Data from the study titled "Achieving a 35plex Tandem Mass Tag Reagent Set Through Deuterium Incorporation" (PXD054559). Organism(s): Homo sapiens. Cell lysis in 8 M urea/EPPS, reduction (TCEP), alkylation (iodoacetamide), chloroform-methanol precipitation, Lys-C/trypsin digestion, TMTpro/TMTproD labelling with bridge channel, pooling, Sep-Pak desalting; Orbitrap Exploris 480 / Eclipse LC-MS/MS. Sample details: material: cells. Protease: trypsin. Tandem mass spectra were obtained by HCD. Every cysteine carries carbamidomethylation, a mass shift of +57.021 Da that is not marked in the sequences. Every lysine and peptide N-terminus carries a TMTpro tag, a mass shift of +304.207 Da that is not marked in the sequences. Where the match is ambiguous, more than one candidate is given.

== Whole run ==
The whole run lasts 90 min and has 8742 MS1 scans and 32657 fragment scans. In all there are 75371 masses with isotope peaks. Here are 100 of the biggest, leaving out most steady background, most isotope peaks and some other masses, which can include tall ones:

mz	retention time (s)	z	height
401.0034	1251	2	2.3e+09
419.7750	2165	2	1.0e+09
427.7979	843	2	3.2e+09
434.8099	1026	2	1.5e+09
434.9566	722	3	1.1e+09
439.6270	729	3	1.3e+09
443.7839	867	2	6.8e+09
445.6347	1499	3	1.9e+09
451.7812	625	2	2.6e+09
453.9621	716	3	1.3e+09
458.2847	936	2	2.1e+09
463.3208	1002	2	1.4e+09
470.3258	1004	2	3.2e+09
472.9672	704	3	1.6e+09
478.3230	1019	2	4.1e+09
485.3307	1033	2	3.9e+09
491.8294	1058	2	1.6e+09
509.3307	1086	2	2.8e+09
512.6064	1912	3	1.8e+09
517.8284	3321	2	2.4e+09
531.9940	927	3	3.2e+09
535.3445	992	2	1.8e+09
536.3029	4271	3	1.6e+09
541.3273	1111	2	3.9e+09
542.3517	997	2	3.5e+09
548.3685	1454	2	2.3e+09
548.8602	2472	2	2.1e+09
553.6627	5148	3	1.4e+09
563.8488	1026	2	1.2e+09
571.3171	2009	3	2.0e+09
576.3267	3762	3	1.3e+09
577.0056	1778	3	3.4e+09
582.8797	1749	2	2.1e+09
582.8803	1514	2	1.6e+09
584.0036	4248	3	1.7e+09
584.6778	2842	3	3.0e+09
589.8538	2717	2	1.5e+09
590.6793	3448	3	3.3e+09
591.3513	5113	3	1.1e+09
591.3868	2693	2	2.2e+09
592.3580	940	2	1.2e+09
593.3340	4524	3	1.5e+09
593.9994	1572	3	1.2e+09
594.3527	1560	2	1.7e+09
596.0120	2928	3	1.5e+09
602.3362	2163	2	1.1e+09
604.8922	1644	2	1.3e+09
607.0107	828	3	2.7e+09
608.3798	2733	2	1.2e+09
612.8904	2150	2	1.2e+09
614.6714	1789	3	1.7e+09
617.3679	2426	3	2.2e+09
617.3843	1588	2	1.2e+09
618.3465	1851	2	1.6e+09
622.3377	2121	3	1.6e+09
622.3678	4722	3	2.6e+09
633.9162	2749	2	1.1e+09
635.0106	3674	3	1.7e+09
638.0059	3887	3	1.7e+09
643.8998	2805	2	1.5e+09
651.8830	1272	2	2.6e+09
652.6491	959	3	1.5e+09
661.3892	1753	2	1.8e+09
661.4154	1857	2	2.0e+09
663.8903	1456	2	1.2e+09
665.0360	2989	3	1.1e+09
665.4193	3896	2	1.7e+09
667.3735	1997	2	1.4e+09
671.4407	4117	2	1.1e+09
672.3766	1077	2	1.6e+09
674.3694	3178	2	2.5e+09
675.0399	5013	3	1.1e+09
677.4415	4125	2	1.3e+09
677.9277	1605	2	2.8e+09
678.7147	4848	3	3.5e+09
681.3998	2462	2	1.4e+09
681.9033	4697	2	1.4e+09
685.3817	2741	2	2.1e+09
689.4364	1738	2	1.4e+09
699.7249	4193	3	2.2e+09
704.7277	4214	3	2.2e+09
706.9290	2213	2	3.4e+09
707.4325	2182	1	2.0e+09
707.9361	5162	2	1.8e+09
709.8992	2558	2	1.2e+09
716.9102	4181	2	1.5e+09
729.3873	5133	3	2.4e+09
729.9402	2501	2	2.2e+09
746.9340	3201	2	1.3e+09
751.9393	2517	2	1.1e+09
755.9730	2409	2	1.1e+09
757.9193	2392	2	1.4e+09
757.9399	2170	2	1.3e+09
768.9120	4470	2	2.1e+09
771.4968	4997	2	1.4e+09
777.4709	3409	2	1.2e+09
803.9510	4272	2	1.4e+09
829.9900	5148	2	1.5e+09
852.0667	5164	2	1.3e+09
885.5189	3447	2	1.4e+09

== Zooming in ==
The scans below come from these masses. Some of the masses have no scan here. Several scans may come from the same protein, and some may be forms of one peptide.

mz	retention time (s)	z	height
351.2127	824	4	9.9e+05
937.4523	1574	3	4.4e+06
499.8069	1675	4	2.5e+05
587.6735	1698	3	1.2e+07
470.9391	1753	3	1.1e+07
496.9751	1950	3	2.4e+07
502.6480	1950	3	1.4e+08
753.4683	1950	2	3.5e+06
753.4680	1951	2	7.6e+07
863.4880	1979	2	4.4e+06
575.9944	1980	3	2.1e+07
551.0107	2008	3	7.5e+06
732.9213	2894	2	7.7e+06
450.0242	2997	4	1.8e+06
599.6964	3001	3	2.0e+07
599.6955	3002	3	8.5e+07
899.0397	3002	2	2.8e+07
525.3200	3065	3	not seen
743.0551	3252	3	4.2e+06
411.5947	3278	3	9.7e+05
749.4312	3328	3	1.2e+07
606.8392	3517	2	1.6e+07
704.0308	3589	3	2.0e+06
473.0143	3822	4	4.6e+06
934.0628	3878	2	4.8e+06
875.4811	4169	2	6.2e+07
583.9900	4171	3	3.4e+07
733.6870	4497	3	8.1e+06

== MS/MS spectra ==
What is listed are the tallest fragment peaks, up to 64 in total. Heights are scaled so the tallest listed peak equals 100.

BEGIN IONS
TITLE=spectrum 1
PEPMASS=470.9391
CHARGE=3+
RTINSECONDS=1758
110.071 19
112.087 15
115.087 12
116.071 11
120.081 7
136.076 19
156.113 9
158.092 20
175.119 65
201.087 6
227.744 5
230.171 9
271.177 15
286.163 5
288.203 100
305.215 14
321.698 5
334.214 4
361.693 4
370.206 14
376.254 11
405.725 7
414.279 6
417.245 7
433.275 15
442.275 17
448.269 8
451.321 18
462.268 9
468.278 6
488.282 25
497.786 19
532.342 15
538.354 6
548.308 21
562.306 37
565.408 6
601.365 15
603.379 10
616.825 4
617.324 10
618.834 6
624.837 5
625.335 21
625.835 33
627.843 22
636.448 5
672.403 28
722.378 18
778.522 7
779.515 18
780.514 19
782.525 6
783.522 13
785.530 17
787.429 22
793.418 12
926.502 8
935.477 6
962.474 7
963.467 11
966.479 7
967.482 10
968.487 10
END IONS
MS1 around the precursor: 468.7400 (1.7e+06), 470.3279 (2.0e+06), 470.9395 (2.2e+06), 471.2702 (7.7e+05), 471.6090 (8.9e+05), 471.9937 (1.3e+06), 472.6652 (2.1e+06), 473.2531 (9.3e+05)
Matches:
1. YRDAIAEIR, probability 99%
Protein: Cohesin subunit SA-2 (STAG2, Q8N3U4) (or a close relative)
Labelled peaks: 112.087 -> imm. R-NH3, 136.076 -> imm. Y, 158.092 -> y1-NH3, 175.119 -> y1, 201.087 -> internal AE, 271.177 -> y2-NH3, 288.203 -> y2, 305.215 -> intact tag, 361.693 -> b3-NH3^2, 370.206 -> b3^2, 405.725 -> b4^2, 417.245 -> y3, 462.268 -> b5^2, 468.278 -> b1, 488.282 -> y4, 497.786 -> b6^2, 562.306 -> b7^2, 601.365 -> y5, 672.403 -> y6, 722.378 -> b3-NH3, 787.429 -> y7, 793.418 -> b4-NH3, 926.502 -> y8-NH3

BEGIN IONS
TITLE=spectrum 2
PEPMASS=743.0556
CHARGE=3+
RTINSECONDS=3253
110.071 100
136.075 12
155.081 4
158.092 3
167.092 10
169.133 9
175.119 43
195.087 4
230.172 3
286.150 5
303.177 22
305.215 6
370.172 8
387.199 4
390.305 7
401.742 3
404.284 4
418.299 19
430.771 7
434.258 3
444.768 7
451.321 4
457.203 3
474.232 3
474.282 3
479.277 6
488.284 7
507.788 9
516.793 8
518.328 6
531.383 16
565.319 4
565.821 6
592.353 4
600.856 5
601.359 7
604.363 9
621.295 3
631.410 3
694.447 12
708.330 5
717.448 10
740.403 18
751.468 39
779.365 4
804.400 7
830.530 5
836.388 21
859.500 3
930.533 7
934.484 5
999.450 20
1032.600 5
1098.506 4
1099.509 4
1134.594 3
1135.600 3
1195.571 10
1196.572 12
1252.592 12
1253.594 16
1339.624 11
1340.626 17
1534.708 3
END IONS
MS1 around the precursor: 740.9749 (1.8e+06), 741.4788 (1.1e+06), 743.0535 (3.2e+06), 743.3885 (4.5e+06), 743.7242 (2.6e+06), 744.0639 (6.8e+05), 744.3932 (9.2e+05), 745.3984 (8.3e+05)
Matches:
1. ILYGHSGPVYGASFSPDR, probability 99%
Protein: Transcription initiation factor TFIID subunit 5 (TAF5, Q15542)
Labelled peaks: 110.071 -> imm. H, 136.075 -> imm. Y, 155.081 -> internal GP, 158.092 -> y1-NH3, 167.092 -> internal GH-CO, 175.119 -> y1, 195.087 -> internal GH, 305.215 -> intact tag, 370.172 -> y3-NH3, 387.199 -> y3, 390.305 -> a1, 418.299 -> b1, 444.768 -> b5^2, 457.203 -> y4-NH3, 474.232 -> y4, 479.277 -> b6-H2O^2, 488.284 -> b6^2, 507.788 -> b7-H2O^2, 516.793 -> b7^2, 531.383 -> b2, 565.319 -> b8^2, 565.821 -> b8^2 iso1, 621.295 -> y5, 694.447 -> b3, 708.330 -> y6, 751.468 -> b4, 779.365 -> y7, 836.388 -> y8, 999.450 -> y9, 1098.506 -> y10, 1099.509 -> y10 iso1, 1195.571 -> y11, 1196.572 -> y11 iso1, 1252.592 -> y12, 1253.594 -> y12 iso1, 1339.624 -> y13, 1340.626 -> y13 iso1
Looks chimeric with: VNINGGAVSLGHPIGM[+15.9949]SGAR, 3+, precursor 743.07. Ions: 303.177 -> y3, 518.328 -> b2, 631.410 -> b3, 804.400 -> y8, 859.500 -> b6, 930.533 -> b7

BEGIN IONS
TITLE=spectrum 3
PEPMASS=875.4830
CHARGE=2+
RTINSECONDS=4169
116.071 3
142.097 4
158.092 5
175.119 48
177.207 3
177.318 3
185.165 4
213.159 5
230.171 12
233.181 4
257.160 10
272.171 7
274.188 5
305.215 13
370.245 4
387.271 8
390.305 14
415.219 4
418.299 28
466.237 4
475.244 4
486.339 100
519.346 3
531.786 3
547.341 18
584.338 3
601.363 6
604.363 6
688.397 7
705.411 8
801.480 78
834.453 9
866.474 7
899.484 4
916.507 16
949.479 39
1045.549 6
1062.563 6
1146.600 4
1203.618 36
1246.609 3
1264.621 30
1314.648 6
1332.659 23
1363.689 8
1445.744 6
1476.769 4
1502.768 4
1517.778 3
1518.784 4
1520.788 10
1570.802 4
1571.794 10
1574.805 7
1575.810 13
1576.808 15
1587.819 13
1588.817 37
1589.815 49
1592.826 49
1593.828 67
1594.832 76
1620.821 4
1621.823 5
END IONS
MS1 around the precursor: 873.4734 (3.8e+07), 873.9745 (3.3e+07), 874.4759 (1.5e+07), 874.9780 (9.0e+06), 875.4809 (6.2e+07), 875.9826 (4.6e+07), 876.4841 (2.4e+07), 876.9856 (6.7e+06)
Matches:
1. LEGTEDLSDVLVR, probability 99%
Protein: Condensin complex subunit 2 (NCAPH, Q15003)
Labelled peaks: 158.092 -> y1-NH3, 175.119 -> y1, 185.165 -> internal VL-CO, 213.159 -> internal VL, 257.160 -> y2-NH3, 274.188 -> y2, 305.215 -> intact tag, 370.245 -> y3-NH3, 387.271 -> y3, 390.305 -> a1, 415.219 -> internal LSDV, 418.299 -> b1, 486.339 -> y4, 519.346 -> a2, 547.341 -> b2, 584.338 -> y5-NH3, 601.363 -> y5, 604.363 -> b3, 688.397 -> y6, 705.411 -> b4, 801.480 -> y7, 834.453 -> b5, 866.474 -> precursor-H2O^2, 899.484 -> y8-NH3, 916.507 -> y8, 949.479 -> b6, 1045.549 -> y9, 1062.563 -> b7, 1146.600 -> y10, 1203.618 -> y11, 1246.609 -> b9-H2O, 1264.621 -> b9, 1314.648 -> y12-H2O, 1332.659 -> y12, 1363.689 -> b10, 1476.769 -> b11

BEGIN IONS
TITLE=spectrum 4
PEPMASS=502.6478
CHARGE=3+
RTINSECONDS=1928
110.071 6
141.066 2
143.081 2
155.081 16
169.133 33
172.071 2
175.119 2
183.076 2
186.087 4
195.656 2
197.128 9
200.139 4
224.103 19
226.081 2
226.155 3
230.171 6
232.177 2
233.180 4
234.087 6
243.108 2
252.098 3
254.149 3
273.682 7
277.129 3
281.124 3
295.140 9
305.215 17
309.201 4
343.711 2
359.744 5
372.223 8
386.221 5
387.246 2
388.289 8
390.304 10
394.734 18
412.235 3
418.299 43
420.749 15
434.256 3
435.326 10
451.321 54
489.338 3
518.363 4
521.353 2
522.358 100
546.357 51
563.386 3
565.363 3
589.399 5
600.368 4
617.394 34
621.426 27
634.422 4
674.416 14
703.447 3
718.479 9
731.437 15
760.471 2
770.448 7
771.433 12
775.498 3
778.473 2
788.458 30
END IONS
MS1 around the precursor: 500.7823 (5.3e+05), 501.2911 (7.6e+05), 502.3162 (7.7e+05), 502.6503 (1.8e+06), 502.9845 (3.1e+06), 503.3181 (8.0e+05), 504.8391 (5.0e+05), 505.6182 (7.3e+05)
Matches:
1. LQANGPVAK, probability 99%
Protein: Nucleolar and coiled-body phosphoprotein 1 (NOLC1, Q14978)
Labelled peaks: 155.081 -> internal GP, 169.133 -> internal PV-CO, 172.071 -> internal NG, 186.087 -> internal AN, 197.128 -> internal PV, 243.108 -> internal ANG, 254.149 -> internal GPV, 305.215 -> intact tag, 359.744 -> y4^2, 390.304 -> a1, 418.299 -> b1, 451.321 -> y1, 518.363 -> a2, 522.358 -> y2, 546.357 -> b2, 589.399 -> a3, 600.368 -> b3-NH3, 617.394 -> b3, 621.426 -> y3, 703.447 -> a4, 718.479 -> y4, 731.437 -> b4, 770.448 -> b5-H2O, 771.433 -> b5-NH3, 775.498 -> y5, 788.458 -> b5

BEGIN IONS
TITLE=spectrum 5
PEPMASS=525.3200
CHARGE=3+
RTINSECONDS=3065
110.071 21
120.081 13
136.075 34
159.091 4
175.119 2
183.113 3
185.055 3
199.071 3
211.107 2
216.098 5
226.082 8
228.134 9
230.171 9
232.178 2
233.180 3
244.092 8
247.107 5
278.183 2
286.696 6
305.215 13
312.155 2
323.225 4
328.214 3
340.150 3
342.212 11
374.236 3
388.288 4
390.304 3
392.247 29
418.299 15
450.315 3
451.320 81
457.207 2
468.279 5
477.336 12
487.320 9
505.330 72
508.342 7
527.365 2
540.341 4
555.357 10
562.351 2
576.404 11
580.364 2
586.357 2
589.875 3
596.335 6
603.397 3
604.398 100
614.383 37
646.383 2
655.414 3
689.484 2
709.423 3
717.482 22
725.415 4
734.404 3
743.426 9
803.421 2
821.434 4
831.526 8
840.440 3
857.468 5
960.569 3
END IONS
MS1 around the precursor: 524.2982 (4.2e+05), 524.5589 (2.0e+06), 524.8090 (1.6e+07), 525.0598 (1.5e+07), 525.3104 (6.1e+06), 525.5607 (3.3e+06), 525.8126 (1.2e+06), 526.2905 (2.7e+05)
Matches:
1. SIVLNEYK, probability 99%
Protein: Polyribonucleotide nucleotidyltransferase 1, mitochondrial (PNPT1, Q8TCS8)
Labelled peaks: 136.075 -> imm. Y, 216.098 -> internal NE-CO, 226.082 -> internal NE-H2O, 228.134 -> internal LN, 244.092 -> internal NE, 305.215 -> intact tag, 392.247 -> b1, 451.320 -> y1, 477.336 -> a2, 487.320 -> b2-H2O, 505.330 -> b2, 576.404 -> a3, 604.398 -> b3, 614.383 -> y2, 689.484 -> a4, 717.482 -> b4, 725.415 -> y3-H2O, 743.426 -> y3, 831.526 -> b5, 840.440 -> y4-NH3, 857.468 -> y4, 960.569 -> b6

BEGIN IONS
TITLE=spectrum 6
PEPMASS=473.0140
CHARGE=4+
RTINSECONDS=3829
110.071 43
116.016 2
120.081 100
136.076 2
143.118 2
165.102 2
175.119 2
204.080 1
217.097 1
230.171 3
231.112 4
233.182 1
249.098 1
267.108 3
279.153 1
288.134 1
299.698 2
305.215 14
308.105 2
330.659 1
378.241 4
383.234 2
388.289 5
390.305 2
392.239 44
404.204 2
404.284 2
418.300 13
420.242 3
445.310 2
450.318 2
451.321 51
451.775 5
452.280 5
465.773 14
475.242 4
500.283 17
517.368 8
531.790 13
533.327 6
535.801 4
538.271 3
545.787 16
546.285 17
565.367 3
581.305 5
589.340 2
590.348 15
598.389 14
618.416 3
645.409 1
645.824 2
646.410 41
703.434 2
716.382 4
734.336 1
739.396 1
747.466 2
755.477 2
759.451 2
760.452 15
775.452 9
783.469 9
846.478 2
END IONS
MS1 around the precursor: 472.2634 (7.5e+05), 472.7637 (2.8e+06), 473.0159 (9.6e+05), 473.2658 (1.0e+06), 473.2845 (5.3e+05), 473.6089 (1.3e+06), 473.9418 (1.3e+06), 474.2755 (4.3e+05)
Matches:
1. LVEHFCAEFK at M+1, probability 99%
Protein: Heat shock protein 105 kDa (HSPH1, Q92598)
Labelled peaks: 110.071 -> imm. H, 120.081 -> imm. F, 249.098 -> internal EH-H2O, 267.108 -> internal EH, 299.698 -> y2^2, 305.215 -> intact tag, 308.105 -> internal FC, 383.234 -> b4-H2O^2, 390.305 -> a1, 392.239 -> b4^2, 418.300 -> b1, 451.321 -> y1, 465.773 -> b5^2, 517.368 -> b2, 545.787 -> b6^2, 546.285 -> b6^2 iso1, 581.305 -> b7^2, 598.389 -> y2, 618.416 -> a3, 645.824 -> b8^2, 646.410 -> b3, 755.477 -> a4, 783.469 -> b4

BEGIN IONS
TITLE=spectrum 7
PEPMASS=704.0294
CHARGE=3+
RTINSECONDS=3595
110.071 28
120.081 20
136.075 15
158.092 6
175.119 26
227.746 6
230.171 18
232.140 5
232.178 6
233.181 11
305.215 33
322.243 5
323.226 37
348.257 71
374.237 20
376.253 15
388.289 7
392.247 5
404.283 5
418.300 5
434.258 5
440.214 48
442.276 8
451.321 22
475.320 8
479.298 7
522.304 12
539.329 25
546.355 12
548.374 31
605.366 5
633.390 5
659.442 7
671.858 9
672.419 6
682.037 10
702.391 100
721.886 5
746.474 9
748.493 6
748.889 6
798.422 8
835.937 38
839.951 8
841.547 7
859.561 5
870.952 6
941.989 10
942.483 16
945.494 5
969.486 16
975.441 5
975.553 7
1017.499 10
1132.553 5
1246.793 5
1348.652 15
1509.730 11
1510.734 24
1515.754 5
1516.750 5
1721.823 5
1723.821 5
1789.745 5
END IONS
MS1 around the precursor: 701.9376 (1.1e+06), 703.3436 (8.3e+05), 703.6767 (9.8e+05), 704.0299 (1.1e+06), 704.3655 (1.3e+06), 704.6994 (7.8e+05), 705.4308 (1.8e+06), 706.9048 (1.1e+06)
Matches: unknown

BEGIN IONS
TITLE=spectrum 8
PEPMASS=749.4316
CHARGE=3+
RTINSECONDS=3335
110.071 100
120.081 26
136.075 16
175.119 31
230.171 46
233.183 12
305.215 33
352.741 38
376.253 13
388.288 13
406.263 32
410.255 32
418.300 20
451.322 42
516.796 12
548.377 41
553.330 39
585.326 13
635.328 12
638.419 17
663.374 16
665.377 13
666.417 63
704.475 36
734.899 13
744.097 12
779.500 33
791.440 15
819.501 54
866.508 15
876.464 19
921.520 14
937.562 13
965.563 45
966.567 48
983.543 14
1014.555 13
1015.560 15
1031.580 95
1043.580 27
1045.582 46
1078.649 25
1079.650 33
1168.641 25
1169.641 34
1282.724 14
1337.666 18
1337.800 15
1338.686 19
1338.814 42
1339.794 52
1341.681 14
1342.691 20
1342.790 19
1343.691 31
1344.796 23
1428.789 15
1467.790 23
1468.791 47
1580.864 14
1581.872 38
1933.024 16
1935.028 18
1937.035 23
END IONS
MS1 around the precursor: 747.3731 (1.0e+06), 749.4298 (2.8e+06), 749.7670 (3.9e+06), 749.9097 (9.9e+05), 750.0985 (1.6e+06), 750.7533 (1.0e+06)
Matches:
1. TFIIGELHPDDRPK, probability 99%
Protein: Cytochrome b5 (CYB5A, P00167)
Labelled peaks: 110.071 -> imm. H, 120.081 -> imm. F, 305.215 -> intact tag, 352.741 -> y3^2, 406.263 -> b1, 410.255 -> y4^2, 451.322 -> y1, 548.377 -> y2, 553.330 -> b2, 638.419 -> a3, 666.417 -> b3, 704.475 -> y3, 779.500 -> b4, 819.501 -> y4, 965.563 -> b6, 966.567 -> b6 iso1, 1014.555 -> y6-NH3, 1015.560 -> y6-NH3 iso1, 1031.580 -> y6, 1078.649 -> b7, 1079.650 -> b7 iso1, 1168.641 -> y7, 1169.641 -> y7 iso1, 1467.790 -> y10, 1580.864 -> y11

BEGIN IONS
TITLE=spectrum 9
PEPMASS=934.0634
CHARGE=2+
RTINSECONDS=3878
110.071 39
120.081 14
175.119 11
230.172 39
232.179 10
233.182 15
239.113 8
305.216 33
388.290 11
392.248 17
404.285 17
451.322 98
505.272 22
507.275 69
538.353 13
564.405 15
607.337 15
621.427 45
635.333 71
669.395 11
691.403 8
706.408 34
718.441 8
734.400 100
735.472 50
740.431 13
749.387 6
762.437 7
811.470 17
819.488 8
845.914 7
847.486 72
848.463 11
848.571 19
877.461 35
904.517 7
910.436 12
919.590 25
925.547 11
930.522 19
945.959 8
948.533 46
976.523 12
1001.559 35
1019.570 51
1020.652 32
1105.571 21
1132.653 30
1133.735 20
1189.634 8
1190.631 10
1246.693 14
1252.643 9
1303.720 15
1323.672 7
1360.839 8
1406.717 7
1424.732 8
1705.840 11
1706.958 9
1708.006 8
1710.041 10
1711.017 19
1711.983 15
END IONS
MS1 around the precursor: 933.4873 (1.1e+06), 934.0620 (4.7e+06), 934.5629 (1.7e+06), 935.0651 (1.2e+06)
Matches:
1. SDQVITAINGIK, probability 99%
Protein: Polyribonucleotide nucleotidyltransferase 1, mitochondrial (PNPT1, Q8TCS8)
Labelled peaks: 305.216 -> intact tag, 392.248 -> b1, 451.322 -> y1, 507.275 -> b2, 564.405 -> y2, 607.337 -> a3, 621.427 -> y3, 635.333 -> b3, 706.408 -> a4, 718.441 -> y4-NH3, 734.400 -> b4, 735.472 -> y4, 819.488 -> a5, 847.486 -> b5, 919.590 -> y6, 925.547 -> precursor-NH3^2, 930.522 -> b6-H2O, 948.533 -> b6, 1001.559 -> b7-H2O, 1019.570 -> b7, 1132.653 -> b8, 1133.735 -> y8, 1246.693 -> b9, 1303.720 -> b10, 1360.839 -> y10

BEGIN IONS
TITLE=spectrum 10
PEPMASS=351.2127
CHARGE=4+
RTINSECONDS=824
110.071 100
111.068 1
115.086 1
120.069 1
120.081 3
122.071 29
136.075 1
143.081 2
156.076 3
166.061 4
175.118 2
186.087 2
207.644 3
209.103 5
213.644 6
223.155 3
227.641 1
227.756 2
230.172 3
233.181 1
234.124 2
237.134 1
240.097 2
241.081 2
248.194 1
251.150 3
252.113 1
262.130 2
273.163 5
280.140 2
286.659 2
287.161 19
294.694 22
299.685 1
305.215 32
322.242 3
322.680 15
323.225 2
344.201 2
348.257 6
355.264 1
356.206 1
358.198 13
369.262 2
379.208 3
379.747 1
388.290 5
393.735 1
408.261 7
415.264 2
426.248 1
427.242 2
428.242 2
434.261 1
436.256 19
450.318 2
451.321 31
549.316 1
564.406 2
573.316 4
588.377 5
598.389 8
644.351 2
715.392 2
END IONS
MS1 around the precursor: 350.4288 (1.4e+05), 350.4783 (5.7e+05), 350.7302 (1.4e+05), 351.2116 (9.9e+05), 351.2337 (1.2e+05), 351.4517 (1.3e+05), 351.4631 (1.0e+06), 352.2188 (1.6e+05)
Matches:
1. MHAAVHK, probability 99%
Protein: Kelch repeat and BTB domain-containing protein 4 (KBTBD4, Q9NVX7)
Labelled peaks: 110.071 -> imm. H, 115.086 -> internal AA-CO, 143.081 -> internal AA, 209.103 -> internal HA, 237.134 -> internal VH, 280.140 -> internal HAA, 287.161 -> b2^2, 294.694 -> y2^2, 305.215 -> intact tag, 322.680 -> b3^2, 358.198 -> b4^2, 379.208 -> internal HAAV, 379.747 -> y4^2, 408.261 -> a1, 415.264 -> y5^2, 436.256 -> b1, 451.321 -> y1, 573.316 -> b2, 588.377 -> y2, 644.351 -> b3, 715.392 -> b4

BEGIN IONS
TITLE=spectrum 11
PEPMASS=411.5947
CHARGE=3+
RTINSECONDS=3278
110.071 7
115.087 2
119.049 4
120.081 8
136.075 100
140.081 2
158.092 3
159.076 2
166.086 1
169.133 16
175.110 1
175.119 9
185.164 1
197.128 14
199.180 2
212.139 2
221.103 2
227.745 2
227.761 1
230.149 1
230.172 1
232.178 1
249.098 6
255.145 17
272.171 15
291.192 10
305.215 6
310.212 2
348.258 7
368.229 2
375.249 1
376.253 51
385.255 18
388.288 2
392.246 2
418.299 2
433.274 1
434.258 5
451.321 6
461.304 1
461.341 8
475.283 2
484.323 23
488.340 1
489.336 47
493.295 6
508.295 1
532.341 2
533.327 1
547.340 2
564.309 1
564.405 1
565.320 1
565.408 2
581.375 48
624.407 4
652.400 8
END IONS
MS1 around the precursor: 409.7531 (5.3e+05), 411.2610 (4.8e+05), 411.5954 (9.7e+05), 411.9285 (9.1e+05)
Matches:
1. ALYPVIPR, probability 99%
Protein: Polyribonucleotide nucleotidyltransferase 1, mitochondrial (PNPT1, Q8TCS8)
Labelled peaks: 136.075 -> imm. Y, 158.092 -> y1-NH3, 169.133 -> internal PV-CO, 175.119 -> y1, 197.128 -> internal PV, 255.145 -> y2-NH3, 272.171 -> y2, 291.192 -> y5^2, 305.215 -> intact tag, 310.212 -> internal PVI, 348.258 -> a1, 368.229 -> y3-NH3, 376.253 -> b1, 385.255 -> y3, 461.341 -> a2, 484.323 -> y4, 489.336 -> b2, 581.375 -> y5, 624.407 -> a3, 652.400 -> b3

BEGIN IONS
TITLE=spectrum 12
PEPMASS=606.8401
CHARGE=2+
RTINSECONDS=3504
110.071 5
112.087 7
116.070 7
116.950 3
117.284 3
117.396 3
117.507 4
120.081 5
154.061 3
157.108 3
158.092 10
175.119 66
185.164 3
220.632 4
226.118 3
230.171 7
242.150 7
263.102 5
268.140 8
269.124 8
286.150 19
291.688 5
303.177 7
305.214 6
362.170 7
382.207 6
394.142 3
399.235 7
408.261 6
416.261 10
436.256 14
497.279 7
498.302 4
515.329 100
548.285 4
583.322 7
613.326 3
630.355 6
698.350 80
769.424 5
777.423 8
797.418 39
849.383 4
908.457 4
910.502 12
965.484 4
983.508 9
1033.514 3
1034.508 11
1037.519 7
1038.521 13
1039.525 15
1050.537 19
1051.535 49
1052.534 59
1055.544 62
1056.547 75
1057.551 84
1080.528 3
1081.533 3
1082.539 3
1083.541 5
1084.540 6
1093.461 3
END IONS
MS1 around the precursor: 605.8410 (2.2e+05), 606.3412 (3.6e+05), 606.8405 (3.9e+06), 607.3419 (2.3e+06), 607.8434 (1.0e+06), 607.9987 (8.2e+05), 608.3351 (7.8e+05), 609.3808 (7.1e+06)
Matches:
1. MFDVLQR, probability 99%
Protein: Apoptosis-stimulating of p53 protein 2 (TP53BP2, Q13625)
Labelled peaks: 112.087 -> imm. R-NH3, 120.081 -> imm. F, 157.108 -> y1-H2O, 158.092 -> y1-NH3, 175.119 -> y1, 242.150 -> internal LQ, 263.102 -> internal FD, 286.150 -> y2-NH3, 303.177 -> y2, 305.214 -> intact tag, 362.170 -> internal FDV, 399.235 -> y3-NH3, 408.261 -> a1, 416.261 -> y3, 436.256 -> b1, 498.302 -> y4-NH3, 515.329 -> y4, 583.322 -> b2, 613.326 -> y5-NH3, 630.355 -> y5, 698.350 -> b3, 769.424 -> a4, 777.423 -> y6, 797.418 -> b4, 910.502 -> b5

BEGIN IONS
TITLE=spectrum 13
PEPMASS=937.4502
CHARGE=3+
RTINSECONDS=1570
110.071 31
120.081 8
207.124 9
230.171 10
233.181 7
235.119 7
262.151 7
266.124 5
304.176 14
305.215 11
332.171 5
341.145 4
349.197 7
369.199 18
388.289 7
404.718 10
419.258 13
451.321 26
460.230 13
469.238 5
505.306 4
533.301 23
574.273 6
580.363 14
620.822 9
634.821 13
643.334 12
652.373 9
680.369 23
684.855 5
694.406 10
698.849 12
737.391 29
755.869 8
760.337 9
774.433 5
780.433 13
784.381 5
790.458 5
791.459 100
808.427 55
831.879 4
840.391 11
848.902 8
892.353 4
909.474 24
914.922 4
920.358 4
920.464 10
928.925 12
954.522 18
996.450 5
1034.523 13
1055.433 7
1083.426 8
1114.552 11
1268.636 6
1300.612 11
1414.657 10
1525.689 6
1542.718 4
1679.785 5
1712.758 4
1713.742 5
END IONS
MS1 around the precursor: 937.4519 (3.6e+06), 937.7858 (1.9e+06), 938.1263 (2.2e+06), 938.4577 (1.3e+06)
Matches:
1. NNFGAEPPHQNGECYPNEK, probability 99%
Protein: Heat shock protein 105 kDa (HSPH1, Q92598)
Labelled peaks: 110.071 -> imm. H, 120.081 -> imm. F, 207.124 -> internal PH-CO, 235.119 -> internal PH, 266.124 -> internal HQ, 305.215 -> intact tag, 332.171 -> internal PPH, 341.145 -> internal PNE, 419.258 -> b1, 451.321 -> y1, 460.230 -> internal PPHQ, 505.306 -> a2, 533.301 -> b2, 574.273 -> internal PPHQN, 580.363 -> y2, 634.821 -> b9^2, 652.373 -> a3, 680.369 -> b3, 694.406 -> y3, 698.849 -> b10^2, 737.391 -> b4, 755.869 -> b11^2, 774.433 -> y4-NH3, 780.433 -> a5, 784.381 -> b12^2, 791.459 -> y4, 808.427 -> b5, 831.879 -> y11-NH3^2, 840.391 -> y11^2, 848.902 -> b13^2, 928.925 -> b14^2, 954.522 -> y5, 1034.523 -> b7, 1114.552 -> y6, 1268.636 -> b9, 1300.612 -> y8, 1414.657 -> y9, 1525.689 -> y10-NH3, 1542.718 -> y10, 1679.785 -> y11

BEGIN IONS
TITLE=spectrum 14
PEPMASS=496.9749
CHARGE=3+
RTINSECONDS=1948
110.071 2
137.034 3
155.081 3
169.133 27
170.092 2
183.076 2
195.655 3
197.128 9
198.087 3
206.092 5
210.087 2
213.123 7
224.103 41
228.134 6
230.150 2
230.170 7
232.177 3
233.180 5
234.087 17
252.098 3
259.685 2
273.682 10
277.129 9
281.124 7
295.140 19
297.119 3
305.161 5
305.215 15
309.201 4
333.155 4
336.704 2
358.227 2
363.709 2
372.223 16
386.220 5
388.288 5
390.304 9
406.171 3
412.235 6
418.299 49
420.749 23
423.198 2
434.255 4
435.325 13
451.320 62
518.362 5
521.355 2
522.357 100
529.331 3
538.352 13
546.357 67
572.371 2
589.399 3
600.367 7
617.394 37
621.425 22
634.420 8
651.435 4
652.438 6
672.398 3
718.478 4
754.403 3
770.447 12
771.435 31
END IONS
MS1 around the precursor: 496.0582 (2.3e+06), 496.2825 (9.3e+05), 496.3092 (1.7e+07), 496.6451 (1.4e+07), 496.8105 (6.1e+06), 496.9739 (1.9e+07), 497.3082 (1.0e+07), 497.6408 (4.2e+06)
Relative to scan 4, the neutral mass is about 17.02 Da lighter. Recurring here: that scan's b1, b2, b3, y1, y2, y3 and y4. Shifted by that mass: scan 4's b5 to 771.435.
Matches:
1. LQAN[-17.0265]GPVAK, probability 75%
Protein: Nucleolar and coiled-body phosphoprotein 1 (NOLC1, Q14978), if the peptide is right
Labelled peaks: 155.081 -> internal GP, 169.133 -> internal PV-CO, 197.128 -> internal PV, 252.098 -> internal N[-17.0265]GP, 297.119 -> internal QAN[-17.0265], 305.215 -> intact tag, 390.304 -> a1, 418.299 -> b1, 451.320 -> y1, 518.362 -> a2, 522.357 -> y2, 529.331 -> b2-NH3, 546.357 -> b2, 589.399 -> a3, 600.367 -> b3-NH3, 617.394 -> b3, 621.425 -> y3, 718.478 -> y4, 754.403 -> b5-NH3, 771.435 -> b5

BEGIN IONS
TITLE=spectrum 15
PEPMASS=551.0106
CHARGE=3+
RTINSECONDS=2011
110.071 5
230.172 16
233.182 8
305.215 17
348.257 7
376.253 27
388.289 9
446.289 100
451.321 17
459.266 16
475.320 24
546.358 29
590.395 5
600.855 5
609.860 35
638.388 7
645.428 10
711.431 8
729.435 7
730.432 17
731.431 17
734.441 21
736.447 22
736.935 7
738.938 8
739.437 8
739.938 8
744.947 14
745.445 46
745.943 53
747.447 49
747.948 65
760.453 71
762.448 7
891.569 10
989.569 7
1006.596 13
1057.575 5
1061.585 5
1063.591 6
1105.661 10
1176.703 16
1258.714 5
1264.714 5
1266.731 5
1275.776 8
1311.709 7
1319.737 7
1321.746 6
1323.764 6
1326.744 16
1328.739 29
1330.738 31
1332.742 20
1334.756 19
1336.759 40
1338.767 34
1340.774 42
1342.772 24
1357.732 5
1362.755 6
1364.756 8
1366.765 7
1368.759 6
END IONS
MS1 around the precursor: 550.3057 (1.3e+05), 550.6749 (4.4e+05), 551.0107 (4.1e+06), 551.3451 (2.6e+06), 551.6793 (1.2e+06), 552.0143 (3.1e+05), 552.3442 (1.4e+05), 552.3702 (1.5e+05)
Matches:
1. AVAVDLGNRK, probability 99%
Protein: Polyribonucleotide nucleotidyltransferase 1, mitochondrial (PNPT1, Q8TCS8)
Labelled peaks: 305.215 -> intact tag, 348.257 -> a1, 376.253 -> b1, 446.289 -> y5^2, 451.321 -> y1, 475.320 -> b2, 546.358 -> b3, 590.395 -> y2-NH3, 600.855 -> b9^2, 638.388 -> y9^2, 645.428 -> b4, 760.453 -> b5, 891.569 -> y5, 989.569 -> y6-NH3, 1006.596 -> y6, 1105.661 -> y7, 1176.703 -> y8, 1275.776 -> y9

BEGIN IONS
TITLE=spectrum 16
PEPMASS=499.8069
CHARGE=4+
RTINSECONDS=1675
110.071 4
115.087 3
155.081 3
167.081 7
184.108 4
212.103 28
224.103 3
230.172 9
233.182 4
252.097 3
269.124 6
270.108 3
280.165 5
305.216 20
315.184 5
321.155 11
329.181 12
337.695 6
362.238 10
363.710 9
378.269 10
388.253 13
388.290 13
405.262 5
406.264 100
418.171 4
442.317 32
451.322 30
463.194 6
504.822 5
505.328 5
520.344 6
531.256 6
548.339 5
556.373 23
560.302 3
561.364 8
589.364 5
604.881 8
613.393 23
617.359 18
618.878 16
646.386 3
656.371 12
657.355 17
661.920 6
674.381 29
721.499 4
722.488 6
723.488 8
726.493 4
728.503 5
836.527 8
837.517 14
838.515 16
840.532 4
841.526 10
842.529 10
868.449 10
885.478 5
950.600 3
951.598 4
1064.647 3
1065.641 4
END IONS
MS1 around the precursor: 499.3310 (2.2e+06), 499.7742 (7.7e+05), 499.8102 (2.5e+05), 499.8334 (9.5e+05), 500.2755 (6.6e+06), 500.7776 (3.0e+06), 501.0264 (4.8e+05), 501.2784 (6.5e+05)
Matches:
1. TPNGPNIDKK, probability 99%
Protein: Heat shock protein 105 kDa (HSPH1, Q92598)
Labelled peaks: 155.081 -> internal GP, 184.108 -> internal PN-CO, 212.103 -> internal PN, 269.124 -> internal PNG, 305.216 -> intact tag, 378.269 -> a1, 406.264 -> b1, 442.317 -> y2^2, 451.322 -> y1, 520.344 -> internal DK-CO, 548.339 -> internal DK, 556.373 -> y4^2, 589.364 -> a3, 604.881 -> y5-NH3^2, 613.393 -> y5^2, 617.359 -> b3, 646.386 -> a4, 656.371 -> b4-H2O, 657.355 -> b4-NH3, 661.920 -> y6^2, 674.381 -> b4, 868.449 -> b6-NH3, 885.478 -> b6

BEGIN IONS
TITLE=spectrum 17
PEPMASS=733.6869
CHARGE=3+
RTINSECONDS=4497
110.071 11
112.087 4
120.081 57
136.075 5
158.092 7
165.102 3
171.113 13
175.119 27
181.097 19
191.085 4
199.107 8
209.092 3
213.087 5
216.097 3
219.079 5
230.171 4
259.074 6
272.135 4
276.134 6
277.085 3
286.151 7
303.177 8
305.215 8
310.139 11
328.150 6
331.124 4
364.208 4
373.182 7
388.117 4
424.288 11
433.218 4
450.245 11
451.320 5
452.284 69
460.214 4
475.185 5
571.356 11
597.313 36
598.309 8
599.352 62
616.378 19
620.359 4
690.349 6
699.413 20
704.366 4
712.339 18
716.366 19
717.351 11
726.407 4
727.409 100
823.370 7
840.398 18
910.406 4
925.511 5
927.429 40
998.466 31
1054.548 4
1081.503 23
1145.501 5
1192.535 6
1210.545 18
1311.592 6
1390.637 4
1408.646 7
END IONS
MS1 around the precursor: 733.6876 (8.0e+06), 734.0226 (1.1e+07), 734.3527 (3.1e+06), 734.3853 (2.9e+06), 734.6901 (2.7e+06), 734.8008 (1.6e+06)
Matches:
1. FFQPTEM[+15.9949]ASQDFFQR, probability 99%
Protein: AP-2 complex subunit alpha-2 (AP2A2, O94973)
Labelled peaks: 112.087 -> imm. R-NH3, 120.081 -> imm. F, 158.092 -> y1-NH3, 171.113 -> internal PT-CO, 175.119 -> y1, 181.097 -> internal PT-H2O, 191.085 -> internal M[+15.9949]A-CO, 199.107 -> internal PT, 216.097 -> internal SQ, 219.079 -> internal M[+15.9949]A, 259.074 -> internal EM[+15.9949]-H2O, 276.134 -> internal FQ, 277.085 -> internal EM[+15.9949], 286.151 -> y2-NH3, 303.177 -> y2, 305.215 -> intact tag, 310.139 -> internal PTE-H2O, 328.150 -> internal PTE, 331.124 -> internal SQD, 424.288 -> a1, 433.218 -> y3-NH3, 450.245 -> y3, 452.284 -> b1, 475.185 -> internal PTEM[+15.9949], 571.356 -> a2, 597.313 -> y4, 599.352 -> b2, 699.413 -> a3, 712.339 -> y5, 727.409 -> b3, 823.370 -> y6-NH3, 840.398 -> y6, 910.406 -> y7-NH3, 925.511 -> b5, 927.429 -> y7, 998.466 -> y8, 1054.548 -> b6, 1081.503 -> y9-CH4SO, 1145.501 -> y9, 1210.545 -> y10-CH4SO, 1311.592 -> y11-CH4SO, 1408.646 -> y12-CH4SO

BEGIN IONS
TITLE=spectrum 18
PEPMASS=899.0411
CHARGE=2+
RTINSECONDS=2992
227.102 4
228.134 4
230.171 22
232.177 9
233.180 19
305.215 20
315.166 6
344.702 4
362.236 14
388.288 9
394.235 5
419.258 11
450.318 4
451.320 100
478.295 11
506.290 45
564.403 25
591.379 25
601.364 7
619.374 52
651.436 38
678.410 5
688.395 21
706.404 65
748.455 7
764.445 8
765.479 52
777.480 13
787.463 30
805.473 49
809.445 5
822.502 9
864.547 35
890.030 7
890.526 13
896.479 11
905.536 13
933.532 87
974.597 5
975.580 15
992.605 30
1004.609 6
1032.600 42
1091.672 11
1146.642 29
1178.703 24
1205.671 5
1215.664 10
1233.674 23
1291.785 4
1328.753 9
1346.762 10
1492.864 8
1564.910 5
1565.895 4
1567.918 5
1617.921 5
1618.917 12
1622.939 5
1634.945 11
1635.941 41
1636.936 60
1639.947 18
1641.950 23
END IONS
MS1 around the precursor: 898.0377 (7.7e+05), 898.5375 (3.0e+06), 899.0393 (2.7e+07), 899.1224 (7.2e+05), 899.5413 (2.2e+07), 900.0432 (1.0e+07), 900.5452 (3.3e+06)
Matches:
1. GGSISVQVNSIK, probability 99%
Protein: Nucleolar and coiled-body phosphoprotein 1 (NOLC1, Q14978)
Labelled peaks: 228.134 -> internal VQ, 305.215 -> intact tag, 315.166 -> internal SVQ, 362.236 -> b1, 419.258 -> b2, 451.320 -> y1, 478.295 -> a3, 506.290 -> b3, 564.403 -> y2, 591.379 -> a4, 601.364 -> b4-H2O, 619.374 -> b4, 651.436 -> y3, 678.410 -> a5, 688.395 -> b5-H2O, 706.404 -> b5, 748.455 -> y4-NH3, 765.479 -> y4, 777.480 -> a6, 787.463 -> b6-H2O, 805.473 -> b6, 864.547 -> y5, 890.030 -> precursor-H2O^2, 890.526 -> precursor-NH3^2, 905.536 -> a7, 933.532 -> b7, 974.597 -> y6-H2O, 975.580 -> y6-NH3, 992.605 -> y6, 1004.609 -> a8, 1032.600 -> b8, 1091.672 -> y7, 1146.642 -> b9, 1178.703 -> y8, 1215.664 -> b10-H2O, 1233.674 -> b10, 1291.785 -> y9, 1328.753 -> b11-H2O, 1346.762 -> b11

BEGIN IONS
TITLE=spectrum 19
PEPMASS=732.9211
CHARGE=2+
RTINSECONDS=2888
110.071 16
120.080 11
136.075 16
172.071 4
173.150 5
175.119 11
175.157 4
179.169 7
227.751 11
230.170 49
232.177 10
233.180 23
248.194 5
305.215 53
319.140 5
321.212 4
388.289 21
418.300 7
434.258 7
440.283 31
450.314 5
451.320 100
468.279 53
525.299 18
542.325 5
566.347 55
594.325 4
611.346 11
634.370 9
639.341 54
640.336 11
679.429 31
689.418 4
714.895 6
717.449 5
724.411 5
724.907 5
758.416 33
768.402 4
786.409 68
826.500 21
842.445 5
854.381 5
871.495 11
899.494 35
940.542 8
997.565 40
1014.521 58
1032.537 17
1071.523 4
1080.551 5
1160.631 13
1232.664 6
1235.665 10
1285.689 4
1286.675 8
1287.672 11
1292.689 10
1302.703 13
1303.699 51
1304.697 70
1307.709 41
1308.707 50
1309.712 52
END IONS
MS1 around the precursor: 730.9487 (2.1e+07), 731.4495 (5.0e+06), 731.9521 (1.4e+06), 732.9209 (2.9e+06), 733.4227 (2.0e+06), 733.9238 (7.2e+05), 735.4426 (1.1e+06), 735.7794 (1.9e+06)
Matches:
1. YGNFIDK, probability 99%
Protein: GTP-binding protein 10 (GTPBP10, A4D1E9)
Labelled peaks: 120.080 -> imm. F, 136.075 -> imm. Y, 172.071 -> internal GN, 305.215 -> intact tag, 319.140 -> internal GNF, 440.283 -> a1, 451.320 -> y1, 468.279 -> b1, 525.299 -> b2, 566.347 -> y2, 611.346 -> a3, 639.341 -> b3, 679.429 -> y3, 724.411 -> precursor-NH3^2, 724.907 -> precursor-NH3^2 iso1, 758.416 -> a4, 768.402 -> b4-H2O, 786.409 -> b4, 826.500 -> y4, 871.495 -> a5, 899.494 -> b5, 940.542 -> y5, 997.565 -> y6, 1014.521 -> b6

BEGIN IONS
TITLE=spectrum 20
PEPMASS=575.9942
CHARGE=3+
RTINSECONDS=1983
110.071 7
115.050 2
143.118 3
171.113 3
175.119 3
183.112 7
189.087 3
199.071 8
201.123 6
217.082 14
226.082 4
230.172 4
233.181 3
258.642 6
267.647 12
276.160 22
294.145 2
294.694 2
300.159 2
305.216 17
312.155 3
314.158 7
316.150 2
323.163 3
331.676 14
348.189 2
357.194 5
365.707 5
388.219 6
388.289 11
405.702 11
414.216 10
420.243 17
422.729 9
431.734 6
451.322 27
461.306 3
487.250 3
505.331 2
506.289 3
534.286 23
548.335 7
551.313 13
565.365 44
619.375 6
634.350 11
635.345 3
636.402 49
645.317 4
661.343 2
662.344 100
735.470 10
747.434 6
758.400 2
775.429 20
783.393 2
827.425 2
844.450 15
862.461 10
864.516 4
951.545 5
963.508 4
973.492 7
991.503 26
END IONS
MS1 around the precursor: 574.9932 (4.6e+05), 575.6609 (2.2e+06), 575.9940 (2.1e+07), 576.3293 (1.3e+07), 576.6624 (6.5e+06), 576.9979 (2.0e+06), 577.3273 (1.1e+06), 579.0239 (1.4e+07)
Matches:
1. DNQLSEVANK, probability 99%
Protein: Nucleolar and coiled-body phosphoprotein 1 (NOLC1, Q14978)
Labelled peaks: 143.118 -> internal VA-CO, 171.113 -> internal VA, 183.112 -> internal LS-H2O, 189.087 -> internal SE-CO, 199.071 -> internal SE-H2O, 201.123 -> internal LS, 217.082 -> internal SE, 300.159 -> internal EVA, 305.216 -> intact tag, 316.150 -> internal SEV, 420.243 -> b1, 451.322 -> y1, 506.289 -> a2, 534.286 -> b2, 548.335 -> y2-NH3, 565.365 -> y2, 619.375 -> y3-NH3, 634.350 -> a3, 636.402 -> y3, 645.317 -> b3-NH3, 662.344 -> b3, 735.470 -> y4, 747.434 -> a4, 758.400 -> b4-NH3, 775.429 -> b4, 844.450 -> b5-H2O, 862.461 -> b5, 864.516 -> y5, 951.545 -> y6, 963.508 -> a6, 973.492 -> b6-H2O, 991.503 -> b6

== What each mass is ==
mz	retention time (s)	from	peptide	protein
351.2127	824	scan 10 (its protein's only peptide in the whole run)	MHAAVHK	KBTBD4 (rests on one peptide)
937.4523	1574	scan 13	NNFGAEPPHQNGECYPNEK	HSPH1
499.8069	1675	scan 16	TPNGPNIDKK	HSPH1
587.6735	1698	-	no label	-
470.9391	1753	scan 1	YRDAIAEIR	STAG2 (or a close relative)
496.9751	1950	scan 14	LQAN[-17.0265]GPVAK (uncertain)	NOLC1, if the peptide is right
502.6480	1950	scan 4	LQANGPVAK	NOLC1
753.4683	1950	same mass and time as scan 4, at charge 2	LQANGPVAK	NOLC1
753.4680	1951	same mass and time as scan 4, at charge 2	LQANGPVAK	NOLC1
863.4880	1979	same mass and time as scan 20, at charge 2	DNQLSEVANK	NOLC1
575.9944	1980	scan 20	DNQLSEVANK	NOLC1
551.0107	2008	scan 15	AVAVDLGNRK	PNPT1
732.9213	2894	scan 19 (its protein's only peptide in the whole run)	YGNFIDK	GTPBP10 (rests on one peptide)
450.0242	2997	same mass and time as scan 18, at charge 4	GGSISVQVNSIK	NOLC1
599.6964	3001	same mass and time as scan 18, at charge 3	GGSISVQVNSIK	NOLC1
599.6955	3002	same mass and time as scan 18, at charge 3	GGSISVQVNSIK	NOLC1
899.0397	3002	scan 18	GGSISVQVNSIK	NOLC1
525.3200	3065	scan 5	SIVLNEYK	PNPT1
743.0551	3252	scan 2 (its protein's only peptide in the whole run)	ILYGHSGPVYGASFSPDR	TAF5 (rests on one peptide)
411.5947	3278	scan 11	ALYPVIPR	PNPT1
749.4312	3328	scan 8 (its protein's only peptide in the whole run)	TFIIGELHPDDRPK	CYB5A (rests on one peptide)
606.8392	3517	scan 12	MFDVLQR	TP53BP2
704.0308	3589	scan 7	no label	-
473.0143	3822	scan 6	LVEHFCAEFK at M+1	HSPH1
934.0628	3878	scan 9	SDQVITAINGIK	PNPT1
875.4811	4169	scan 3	LEGTEDLSDVLVR	NCAPH
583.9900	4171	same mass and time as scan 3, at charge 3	LEGTEDLSDVLVR	NCAPH
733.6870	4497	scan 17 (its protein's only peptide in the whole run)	FFQPTEM[+15.9949]ASQDFFQR	AP2A2 (rests on one peptide)

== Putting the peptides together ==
- Scans 4, 18 and 20: 3 peptides of Nucleolar and coiled-body phosphoprotein 1 (NOLC1, Q14978). These scans cover residues 24-33, 68-76 and 684-695 of its 699 residues. Scan 14 may belong here too.
- Scans 5, 9, 11 and 15: 4 peptides of Polyribonucleotide nucleotidyltransferase 1, mitochondrial (PNPT1, Q8TCS8). These scans cover residues 46-55, 350-357, 408-419 and 457-464 of its 783 residues.
- Scans 6, 13 and 16: 3 peptides of Heat shock protein 105 kDa (HSPH1, Q92598). These scans cover residues 240-249, 815-824 and 832-850 of its 858 residues.